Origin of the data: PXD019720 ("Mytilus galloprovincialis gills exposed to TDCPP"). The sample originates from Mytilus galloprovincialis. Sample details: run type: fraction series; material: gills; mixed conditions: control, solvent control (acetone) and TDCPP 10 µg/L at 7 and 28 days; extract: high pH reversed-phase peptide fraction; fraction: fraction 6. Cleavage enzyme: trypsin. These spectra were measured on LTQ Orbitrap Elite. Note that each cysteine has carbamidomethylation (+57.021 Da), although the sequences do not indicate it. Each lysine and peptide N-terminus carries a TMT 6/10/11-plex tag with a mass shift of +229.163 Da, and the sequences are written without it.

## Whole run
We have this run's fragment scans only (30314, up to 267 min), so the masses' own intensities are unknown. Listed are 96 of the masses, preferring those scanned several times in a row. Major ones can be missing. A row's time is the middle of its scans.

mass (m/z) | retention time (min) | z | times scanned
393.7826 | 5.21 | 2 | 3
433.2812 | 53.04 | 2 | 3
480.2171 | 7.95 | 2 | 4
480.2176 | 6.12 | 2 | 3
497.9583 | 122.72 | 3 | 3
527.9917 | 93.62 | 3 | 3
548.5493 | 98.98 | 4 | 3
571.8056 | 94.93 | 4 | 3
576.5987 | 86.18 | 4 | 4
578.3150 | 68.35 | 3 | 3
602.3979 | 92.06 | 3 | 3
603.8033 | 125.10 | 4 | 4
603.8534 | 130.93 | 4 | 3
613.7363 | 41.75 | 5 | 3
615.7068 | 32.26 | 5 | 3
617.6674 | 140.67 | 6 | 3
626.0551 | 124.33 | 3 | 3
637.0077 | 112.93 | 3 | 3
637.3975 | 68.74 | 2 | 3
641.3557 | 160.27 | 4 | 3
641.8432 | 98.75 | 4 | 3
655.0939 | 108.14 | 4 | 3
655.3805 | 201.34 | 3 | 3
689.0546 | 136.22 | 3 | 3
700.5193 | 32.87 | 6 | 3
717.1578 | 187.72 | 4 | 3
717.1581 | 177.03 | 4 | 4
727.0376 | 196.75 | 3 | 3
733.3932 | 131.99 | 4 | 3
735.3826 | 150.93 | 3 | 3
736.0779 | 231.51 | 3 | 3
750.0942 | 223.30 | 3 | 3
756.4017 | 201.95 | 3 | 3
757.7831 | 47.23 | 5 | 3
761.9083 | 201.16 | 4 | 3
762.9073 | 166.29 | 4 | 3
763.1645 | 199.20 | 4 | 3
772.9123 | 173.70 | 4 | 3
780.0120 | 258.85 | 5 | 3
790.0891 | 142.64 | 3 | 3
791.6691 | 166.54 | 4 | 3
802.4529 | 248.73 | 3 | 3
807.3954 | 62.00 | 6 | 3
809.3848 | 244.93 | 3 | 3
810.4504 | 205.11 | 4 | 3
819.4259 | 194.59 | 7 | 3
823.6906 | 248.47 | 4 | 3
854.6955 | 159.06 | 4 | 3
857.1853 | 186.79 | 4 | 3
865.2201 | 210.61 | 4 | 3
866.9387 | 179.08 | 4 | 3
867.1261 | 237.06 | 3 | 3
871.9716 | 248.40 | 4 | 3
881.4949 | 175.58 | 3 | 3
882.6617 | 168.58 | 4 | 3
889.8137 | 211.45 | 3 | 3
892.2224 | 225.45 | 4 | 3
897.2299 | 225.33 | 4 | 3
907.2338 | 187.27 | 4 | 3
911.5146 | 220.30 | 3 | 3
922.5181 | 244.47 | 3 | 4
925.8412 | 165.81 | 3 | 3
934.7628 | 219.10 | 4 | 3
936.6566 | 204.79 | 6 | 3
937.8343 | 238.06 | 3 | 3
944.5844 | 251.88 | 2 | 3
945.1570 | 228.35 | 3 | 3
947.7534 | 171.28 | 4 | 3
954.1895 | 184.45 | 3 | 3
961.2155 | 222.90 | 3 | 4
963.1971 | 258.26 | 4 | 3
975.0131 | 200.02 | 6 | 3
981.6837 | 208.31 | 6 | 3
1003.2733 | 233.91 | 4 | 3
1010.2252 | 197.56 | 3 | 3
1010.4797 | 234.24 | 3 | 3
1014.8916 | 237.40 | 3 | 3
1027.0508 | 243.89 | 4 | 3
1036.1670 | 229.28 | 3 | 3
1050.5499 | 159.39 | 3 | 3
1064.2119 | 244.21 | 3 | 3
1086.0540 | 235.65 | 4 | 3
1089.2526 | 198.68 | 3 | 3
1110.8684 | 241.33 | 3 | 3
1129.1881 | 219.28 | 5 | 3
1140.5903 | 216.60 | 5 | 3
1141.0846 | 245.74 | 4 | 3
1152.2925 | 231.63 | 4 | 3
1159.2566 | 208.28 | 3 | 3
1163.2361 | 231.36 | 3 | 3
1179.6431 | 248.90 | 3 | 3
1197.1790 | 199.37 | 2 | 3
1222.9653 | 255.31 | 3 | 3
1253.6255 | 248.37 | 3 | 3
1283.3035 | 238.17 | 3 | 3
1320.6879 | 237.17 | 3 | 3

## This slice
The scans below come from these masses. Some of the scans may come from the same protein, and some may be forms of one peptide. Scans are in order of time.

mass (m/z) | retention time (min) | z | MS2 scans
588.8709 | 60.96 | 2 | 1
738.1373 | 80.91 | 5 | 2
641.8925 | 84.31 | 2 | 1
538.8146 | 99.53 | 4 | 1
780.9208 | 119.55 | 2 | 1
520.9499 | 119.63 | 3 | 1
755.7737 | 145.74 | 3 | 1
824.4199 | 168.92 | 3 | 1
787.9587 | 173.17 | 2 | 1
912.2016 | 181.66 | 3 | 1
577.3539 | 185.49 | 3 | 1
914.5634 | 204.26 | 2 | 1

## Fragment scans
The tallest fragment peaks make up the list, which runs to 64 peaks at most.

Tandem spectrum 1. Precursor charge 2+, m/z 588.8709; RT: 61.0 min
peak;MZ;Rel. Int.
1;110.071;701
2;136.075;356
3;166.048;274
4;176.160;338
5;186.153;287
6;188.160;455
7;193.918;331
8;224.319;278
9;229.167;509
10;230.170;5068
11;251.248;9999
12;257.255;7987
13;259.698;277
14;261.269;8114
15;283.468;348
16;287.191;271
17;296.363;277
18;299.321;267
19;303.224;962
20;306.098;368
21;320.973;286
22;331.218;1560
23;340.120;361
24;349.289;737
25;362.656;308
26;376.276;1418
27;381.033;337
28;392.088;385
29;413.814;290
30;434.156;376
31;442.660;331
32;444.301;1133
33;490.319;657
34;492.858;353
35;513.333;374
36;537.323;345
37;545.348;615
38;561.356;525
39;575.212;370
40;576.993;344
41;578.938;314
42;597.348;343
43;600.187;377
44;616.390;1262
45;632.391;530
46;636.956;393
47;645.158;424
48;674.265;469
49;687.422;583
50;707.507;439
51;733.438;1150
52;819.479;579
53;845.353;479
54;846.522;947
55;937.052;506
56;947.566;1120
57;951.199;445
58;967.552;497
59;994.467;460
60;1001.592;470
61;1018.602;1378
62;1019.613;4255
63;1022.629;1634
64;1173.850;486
Assignments: tag ion 230.170, b1 331.218, y1 376.276, b4 616.390, y5 733.438, b2 444.301, a1 303.224, y6 846.522, y2 490.319, b3 545.348, b5 687.422, y4 632.391, y3 561.356
Top candidate: TITAANK (confidence 0.99)

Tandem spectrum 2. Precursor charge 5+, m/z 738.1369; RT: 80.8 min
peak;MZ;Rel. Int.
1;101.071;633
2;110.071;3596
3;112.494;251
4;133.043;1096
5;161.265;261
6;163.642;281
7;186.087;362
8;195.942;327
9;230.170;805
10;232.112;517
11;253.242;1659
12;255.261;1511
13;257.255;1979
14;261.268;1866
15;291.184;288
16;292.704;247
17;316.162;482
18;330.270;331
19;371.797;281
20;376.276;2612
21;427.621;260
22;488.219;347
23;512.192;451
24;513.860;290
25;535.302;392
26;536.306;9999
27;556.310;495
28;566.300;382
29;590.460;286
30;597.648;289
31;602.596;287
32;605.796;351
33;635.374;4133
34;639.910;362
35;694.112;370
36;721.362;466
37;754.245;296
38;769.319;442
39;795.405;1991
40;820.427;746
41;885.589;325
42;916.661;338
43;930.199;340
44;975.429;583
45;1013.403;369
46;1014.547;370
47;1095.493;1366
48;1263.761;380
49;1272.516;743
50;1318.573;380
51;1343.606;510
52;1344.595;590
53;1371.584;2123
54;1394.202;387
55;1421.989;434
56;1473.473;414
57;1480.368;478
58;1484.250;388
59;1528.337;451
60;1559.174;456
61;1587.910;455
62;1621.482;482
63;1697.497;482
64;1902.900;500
Assignments: y2 536.306, y3 635.374, immonium H 110.071, y1 376.276, b9 1371.584, y4 795.405, immonium C(cam) 133.043, tag ion 230.170, b8 1272.516, immonium Q 101.071, b6 975.429, y15 1902.900, int DCHV 512.192, int GQ 186.087, b6^2+ 488.219
Top candidate: GCRPCDCHVPGTASGLHVCDPGSGQCVCK (confidence 0.90)

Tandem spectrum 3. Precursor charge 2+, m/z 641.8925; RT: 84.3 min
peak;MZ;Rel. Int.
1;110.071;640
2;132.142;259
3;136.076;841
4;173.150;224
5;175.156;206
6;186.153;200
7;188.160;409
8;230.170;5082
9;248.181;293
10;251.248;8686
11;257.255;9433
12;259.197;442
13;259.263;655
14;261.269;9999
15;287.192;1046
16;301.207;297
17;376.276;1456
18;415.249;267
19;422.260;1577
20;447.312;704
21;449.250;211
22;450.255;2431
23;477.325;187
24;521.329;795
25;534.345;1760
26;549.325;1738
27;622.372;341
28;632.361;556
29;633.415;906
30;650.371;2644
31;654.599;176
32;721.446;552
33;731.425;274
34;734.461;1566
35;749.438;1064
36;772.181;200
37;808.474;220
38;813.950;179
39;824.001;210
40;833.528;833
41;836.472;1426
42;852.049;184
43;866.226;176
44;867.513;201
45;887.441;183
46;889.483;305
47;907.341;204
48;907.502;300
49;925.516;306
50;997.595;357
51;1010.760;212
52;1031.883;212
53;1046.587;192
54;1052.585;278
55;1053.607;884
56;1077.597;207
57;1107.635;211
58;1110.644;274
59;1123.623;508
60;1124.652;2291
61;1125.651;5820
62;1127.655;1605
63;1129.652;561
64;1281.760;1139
Assignments: tag ion 230.170, b4 650.371, b2 450.255, y3 534.345, b3 549.325, a2 422.260, y5 734.461, y1 376.276, b6 836.472, b5 749.438, b1 287.192, y4 633.415, immonium Y 136.076, y6 833.528, a3 521.329, y2 447.312, b4-H2O 632.361, a5 721.446, a1 259.197, a4 622.372, b7 907.502, b5-H2O 731.425, a6 808.474
Top candidate: GYVTVSAK (confidence 0.99)

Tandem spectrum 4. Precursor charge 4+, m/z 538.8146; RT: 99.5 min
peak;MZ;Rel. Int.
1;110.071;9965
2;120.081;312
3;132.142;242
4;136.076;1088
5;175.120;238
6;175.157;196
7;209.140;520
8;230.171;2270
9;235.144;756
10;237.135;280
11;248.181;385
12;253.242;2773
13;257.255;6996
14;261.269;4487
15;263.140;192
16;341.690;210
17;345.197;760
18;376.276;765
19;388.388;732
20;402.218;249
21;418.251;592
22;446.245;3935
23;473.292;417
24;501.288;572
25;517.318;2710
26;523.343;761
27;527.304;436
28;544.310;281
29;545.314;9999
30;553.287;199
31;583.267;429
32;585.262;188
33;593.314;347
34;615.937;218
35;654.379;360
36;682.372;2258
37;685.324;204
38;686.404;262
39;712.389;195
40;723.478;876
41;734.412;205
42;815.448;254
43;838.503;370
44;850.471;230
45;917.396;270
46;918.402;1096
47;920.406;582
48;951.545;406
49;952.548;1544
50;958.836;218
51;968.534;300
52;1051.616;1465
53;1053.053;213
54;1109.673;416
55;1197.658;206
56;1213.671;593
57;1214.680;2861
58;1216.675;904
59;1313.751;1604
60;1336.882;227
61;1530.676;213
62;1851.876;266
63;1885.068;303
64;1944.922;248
Assignments: b3 545.314, immonium H 110.071, b2 446.245, a3 517.318, tag ion 230.171, b4 682.372, immonium Y 136.076, y1 376.276, y2 523.343, b1 345.197, int VY-CO 235.144, a2 418.251, int VH-CO 209.140, b3-H2O 527.304, int DK 473.292, y5 1109.673, a4 654.379, immonium F 120.081, int VH 237.135, y7^2+ 686.404, b10^2+ 815.448, b4^2+ 341.690, int VY 263.140
Top candidate: DTVHVYVNDKFK (confidence 0.99)

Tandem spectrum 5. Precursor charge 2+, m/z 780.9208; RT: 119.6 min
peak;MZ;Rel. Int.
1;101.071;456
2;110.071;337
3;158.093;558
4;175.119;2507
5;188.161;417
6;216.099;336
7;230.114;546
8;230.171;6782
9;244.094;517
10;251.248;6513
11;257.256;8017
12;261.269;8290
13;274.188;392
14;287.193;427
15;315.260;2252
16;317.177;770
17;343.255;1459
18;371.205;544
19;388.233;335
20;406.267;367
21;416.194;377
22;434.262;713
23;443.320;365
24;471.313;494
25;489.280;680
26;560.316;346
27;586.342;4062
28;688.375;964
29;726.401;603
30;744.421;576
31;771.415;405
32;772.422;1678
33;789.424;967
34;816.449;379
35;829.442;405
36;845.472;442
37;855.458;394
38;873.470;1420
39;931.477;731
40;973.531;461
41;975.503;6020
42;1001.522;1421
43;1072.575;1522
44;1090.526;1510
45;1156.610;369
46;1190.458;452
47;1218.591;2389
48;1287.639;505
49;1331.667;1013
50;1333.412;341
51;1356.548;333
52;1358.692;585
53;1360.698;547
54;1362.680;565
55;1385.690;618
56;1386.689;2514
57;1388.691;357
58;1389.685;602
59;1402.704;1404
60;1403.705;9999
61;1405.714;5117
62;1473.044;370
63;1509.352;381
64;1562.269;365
Assignments: tag ion 230.171, y8 975.503, b3 586.342, y1 175.119, y10 1218.591, a1 315.260, b4 772.422, b7 1072.575, y9 1090.526, b1 343.255, b6 1001.522, b5 873.470, y7 789.424, y6 688.375, y4 489.280, a4 744.421, y1-NH3 158.093, y3-NH3 371.205, b2 471.313, a6 973.531, immonium Q 101.071, a5 845.472, y7-H2O 771.415, b5-H2O 855.458, y2 274.188, int WTQ 416.194, a2 443.320, y5 560.316, y3 388.233
Top candidate: LQDWTQATNVR (confidence 0.99)

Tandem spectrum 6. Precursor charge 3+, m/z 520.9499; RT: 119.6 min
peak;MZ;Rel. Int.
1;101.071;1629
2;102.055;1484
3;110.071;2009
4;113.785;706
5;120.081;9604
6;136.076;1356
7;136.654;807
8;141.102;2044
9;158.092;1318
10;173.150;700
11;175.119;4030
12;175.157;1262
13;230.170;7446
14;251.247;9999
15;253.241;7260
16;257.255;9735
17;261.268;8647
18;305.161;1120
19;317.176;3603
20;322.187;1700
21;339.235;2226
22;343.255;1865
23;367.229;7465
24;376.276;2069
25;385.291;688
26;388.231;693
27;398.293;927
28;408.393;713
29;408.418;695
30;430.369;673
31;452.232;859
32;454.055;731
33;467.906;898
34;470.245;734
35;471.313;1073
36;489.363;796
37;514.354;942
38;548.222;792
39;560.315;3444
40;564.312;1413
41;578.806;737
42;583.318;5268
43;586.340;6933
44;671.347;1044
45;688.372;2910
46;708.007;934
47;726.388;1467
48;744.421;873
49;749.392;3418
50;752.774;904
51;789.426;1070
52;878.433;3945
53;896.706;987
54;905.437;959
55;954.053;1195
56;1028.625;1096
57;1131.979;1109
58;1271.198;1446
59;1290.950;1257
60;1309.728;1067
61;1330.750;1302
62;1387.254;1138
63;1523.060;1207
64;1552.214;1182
The same neutral mass as scan 5, at another charge and at about the same time. The peaks in common include that scan's b1, b2, b3, y1, y3, y5, y6 and y7.
Assignments: tag ion 230.170, b3 586.340, y1 175.119, y5 560.315, y6 688.372, b1 343.255, immonium Q 101.071, y1-NH3 158.092, b2 471.313, y7 789.426, y6-NH3 671.347, y3 388.231
Top candidate: LQDWTQATNVR (confidence 0.99)

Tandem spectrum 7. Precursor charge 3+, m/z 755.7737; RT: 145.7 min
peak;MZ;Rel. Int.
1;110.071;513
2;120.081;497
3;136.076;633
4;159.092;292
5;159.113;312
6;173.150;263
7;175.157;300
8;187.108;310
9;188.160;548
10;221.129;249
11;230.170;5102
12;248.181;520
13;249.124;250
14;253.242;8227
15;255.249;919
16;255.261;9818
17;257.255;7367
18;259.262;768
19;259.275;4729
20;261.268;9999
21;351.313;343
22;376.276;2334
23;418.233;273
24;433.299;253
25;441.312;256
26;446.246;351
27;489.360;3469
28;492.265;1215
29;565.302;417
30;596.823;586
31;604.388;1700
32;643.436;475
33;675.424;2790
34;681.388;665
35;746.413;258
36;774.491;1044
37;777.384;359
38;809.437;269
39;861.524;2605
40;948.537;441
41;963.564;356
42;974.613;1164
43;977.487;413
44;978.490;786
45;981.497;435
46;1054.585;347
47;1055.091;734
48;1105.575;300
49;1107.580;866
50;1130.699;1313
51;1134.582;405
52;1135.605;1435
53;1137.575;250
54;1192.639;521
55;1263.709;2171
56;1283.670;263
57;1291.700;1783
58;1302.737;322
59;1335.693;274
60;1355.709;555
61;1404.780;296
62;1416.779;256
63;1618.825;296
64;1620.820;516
Assignments: tag ion 230.170, y2 489.360, y4 675.424, y6 861.524, y1 376.276, a8 1263.709, b8 1291.700, y3 604.388, b6 1135.605, y9 1130.699, b2 492.265, y7 974.613, y5 774.491, b7^2+ 596.823, b7 1192.639, immonium F 120.081, b4 963.564, y11 1302.737, b9 1404.780, b10^2+ 746.413, y12 1416.779
Top candidate: FDKNGDGVISVADLK (confidence 0.99)

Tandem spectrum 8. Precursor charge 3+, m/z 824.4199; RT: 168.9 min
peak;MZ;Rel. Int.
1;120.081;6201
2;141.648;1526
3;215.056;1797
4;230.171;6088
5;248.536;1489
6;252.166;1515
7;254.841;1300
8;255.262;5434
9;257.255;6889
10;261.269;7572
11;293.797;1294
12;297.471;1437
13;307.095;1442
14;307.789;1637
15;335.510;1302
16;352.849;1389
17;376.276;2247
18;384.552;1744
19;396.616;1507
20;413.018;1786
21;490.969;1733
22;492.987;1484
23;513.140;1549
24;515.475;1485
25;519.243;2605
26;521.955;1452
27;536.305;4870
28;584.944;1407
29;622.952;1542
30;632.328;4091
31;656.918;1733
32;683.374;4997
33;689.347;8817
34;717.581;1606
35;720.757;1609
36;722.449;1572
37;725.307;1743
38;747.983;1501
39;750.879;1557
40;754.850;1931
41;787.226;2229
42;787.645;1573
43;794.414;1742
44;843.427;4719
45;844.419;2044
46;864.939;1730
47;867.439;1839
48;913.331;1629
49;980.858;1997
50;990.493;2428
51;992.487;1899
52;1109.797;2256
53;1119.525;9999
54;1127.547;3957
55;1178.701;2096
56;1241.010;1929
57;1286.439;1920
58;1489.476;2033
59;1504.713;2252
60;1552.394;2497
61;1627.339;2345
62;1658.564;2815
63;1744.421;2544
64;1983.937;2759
Assignments: b8 1119.525, b4 689.347, immonium F 120.081, tag ion 230.171, y3 683.374, y2 536.305, b6 843.427, b3 632.328, b2 519.243, b7 990.493, y1 376.276, y4-NH3 794.414
Top candidate: ECIGPGFELINNSQFCK (confidence 0.99)

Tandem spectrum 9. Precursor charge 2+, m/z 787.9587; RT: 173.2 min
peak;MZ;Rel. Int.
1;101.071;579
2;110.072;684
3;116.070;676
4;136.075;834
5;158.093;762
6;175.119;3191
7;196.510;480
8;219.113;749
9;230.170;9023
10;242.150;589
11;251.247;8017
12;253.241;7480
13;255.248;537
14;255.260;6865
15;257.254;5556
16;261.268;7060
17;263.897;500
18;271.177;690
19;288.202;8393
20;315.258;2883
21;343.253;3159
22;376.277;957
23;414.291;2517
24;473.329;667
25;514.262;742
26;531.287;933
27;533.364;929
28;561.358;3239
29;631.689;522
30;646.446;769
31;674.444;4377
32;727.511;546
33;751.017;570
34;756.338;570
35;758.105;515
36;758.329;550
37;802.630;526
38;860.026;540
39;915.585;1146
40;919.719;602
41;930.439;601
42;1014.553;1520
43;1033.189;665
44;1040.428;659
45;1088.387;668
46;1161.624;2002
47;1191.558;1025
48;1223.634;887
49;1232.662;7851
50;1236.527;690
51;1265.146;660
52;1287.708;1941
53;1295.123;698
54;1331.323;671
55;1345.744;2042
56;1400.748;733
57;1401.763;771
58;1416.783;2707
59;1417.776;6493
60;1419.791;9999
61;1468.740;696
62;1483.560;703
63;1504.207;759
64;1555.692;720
Assignments: tag ion 230.170, y2 288.202, y10 1232.662, b4 674.444, b3 561.358, y1 175.119, b1 343.253, a1 315.258, b2 414.291, y9 1161.624, b9 1287.708, y8 1014.553, b6 915.585, y4 531.287, a3 533.364, a4 646.446, y1-NH3 158.093, y4-NH3 514.262, y2-NH3 271.177, immonium Q 101.071
Top candidate: IAFLLQEQDLR (confidence 0.99)

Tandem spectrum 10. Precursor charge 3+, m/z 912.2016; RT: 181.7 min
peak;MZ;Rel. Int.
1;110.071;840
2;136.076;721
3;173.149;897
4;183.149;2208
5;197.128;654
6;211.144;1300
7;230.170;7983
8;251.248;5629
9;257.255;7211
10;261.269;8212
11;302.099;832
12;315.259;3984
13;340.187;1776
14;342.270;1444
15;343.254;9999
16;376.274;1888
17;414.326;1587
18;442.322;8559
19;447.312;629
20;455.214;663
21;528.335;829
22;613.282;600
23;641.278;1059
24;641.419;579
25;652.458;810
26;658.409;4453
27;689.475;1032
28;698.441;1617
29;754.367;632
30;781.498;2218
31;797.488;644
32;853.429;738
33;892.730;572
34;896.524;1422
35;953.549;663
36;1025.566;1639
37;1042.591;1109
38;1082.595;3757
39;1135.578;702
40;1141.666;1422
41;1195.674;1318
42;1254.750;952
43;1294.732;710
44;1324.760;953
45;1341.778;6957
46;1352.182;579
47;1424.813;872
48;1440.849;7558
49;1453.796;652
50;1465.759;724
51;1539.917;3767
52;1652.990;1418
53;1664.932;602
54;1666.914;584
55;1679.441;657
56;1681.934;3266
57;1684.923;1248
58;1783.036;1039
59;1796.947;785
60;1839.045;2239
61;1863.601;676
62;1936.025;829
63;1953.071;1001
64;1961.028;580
Assignments: b1 343.254, b2 442.322, tag ion 230.170, y11 1440.849, y10 1341.778, y4 658.409, a1 315.259, y12 1539.917, b8 1082.595, y15 1839.045, b5 781.498, int PL-CO 183.149, y1 376.274, int PLE 340.187, y7-NH3 1025.566, a2 414.326, b6 896.524, y8 1141.666, y13 1652.990, b9 1195.674, int PL 211.144, y7 1042.591, int PLEN(deam)GE 641.278, y10-NH3 1324.760, y9 1254.750, int EN(deam)G 302.099, b4 652.458, b10 1294.732, int PLEN(deam) 455.214, b7 953.549, int VP 197.128, y5-NH3 797.488, y2 447.312
Top candidate: IVPLEN(deam)GEIVVSLVNNRPNAK (confidence 0.99)

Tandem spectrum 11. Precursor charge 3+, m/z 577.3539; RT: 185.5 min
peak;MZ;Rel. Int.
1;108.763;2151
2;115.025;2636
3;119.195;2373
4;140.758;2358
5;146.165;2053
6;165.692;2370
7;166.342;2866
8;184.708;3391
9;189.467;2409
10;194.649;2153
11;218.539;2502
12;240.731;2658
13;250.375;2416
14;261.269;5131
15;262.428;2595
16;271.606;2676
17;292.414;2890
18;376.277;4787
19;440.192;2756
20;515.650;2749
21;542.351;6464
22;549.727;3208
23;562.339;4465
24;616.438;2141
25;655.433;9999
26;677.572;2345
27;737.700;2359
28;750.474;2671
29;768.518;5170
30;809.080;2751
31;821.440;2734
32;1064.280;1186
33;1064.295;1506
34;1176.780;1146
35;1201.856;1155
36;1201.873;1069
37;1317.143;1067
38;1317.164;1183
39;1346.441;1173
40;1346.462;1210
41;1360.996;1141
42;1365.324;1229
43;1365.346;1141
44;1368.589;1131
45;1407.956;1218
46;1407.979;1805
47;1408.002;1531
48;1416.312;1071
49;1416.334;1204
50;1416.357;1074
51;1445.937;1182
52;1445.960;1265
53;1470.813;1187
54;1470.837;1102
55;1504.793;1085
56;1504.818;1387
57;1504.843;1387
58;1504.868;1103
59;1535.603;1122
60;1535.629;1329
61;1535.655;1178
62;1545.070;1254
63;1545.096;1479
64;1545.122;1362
Assignments: b5 655.433, b4 542.351, b6 768.518, y1 376.277, y3 562.339
Top candidate: AVAALLAITDADK (confidence 0.90)

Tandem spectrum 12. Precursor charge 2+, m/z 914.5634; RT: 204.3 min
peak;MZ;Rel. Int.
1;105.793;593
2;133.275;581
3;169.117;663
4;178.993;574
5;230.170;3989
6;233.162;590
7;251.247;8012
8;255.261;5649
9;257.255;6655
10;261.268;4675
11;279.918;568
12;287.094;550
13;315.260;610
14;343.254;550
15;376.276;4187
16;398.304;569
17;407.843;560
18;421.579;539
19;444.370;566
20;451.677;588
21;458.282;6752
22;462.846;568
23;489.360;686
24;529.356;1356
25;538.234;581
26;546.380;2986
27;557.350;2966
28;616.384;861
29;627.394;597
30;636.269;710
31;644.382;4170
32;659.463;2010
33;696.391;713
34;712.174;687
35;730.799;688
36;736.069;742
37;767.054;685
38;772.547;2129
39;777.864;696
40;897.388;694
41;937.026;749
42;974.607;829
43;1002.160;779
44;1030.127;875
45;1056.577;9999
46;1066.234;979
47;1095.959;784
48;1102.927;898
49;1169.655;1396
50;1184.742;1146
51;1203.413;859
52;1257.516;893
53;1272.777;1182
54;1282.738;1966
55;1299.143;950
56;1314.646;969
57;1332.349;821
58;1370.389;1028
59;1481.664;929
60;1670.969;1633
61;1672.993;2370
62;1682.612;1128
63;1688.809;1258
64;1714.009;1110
Assignments: b8 1056.577, b2 458.282, y1 376.276, b4 644.382, tag ion 230.170, y3 546.380, b3 557.350, y5 772.547, y4 659.463, b10 1282.738, b9 1169.655, a3 529.356, y9 1184.742, a4 616.384, y7 974.607, y2 489.360, a1 315.260, b1 343.254
Top candidate: LDVSPISDIIGIK (confidence 0.99)

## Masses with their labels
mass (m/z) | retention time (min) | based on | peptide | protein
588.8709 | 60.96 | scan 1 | TITAANK | Electron transfer flavoprotein subunit alpha (A0A8B6GN87)
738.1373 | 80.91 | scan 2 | GCRPCDCHVPGTASGLHVCDPGSGQCVCK | Laminin, alpha 3/5 (A0A8B6G9Q8)
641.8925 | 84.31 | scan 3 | GYVTVSAK | Laminin, alpha 3/5 (A0A8B6G9Q8)
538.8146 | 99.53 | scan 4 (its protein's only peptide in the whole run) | DTVHVYVNDKFK | Galectin (A0A8B6G7F6) (rests on one peptide)
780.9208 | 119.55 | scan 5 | LQDWTQATNVR | Laminin, alpha 3/5 (A0A8B6G9Q8)
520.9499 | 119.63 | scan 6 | LQDWTQATNVR | Laminin, alpha 3/5 (A0A8B6G9Q8)
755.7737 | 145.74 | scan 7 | FDKNGDGVISVADLK | EF-hand domain-containing protein (A0A8B6ELY9)
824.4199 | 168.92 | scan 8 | ECIGPGFELINNSQFCK | Laminin, alpha 3/5 (A0A8B6G9Q8)
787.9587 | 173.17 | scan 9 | IAFLLQEQDLR | Ubiquitin-like domain-containing protein (A0A8B6FCP3)
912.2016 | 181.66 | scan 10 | IVPLEN(deam)GEIVVSLVNNRPNAK | Laminin, alpha 3/5 (A0A8B6G9Q8)
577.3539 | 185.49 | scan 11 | AVAALLAITDADK | Cullin-associated NEDD8-dissociated protein 1 (A0A8B6GZC3)
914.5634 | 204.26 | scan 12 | LDVSPISDIIGIK | Electron transfer flavoprotein subunit alpha (A0A8B6GN87)

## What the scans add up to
- Scans 1 and 12: 2 peptides of Electron transfer flavoprotein subunit alpha (MGAL_10B018844, A0A8B6GN87). These scans cover residues 42-48 and 129-141 of its 336 residues.
- Scans 2, 3, 5, 6, 8 and 10: 5 peptides of Laminin, alpha 3/5 (MGAL_10B077704, A0A8B6G9Q8). These scans cover residues 211-231, 239-249, 750-778, 1364-1380 and 2893-2900 of its 3651 residues.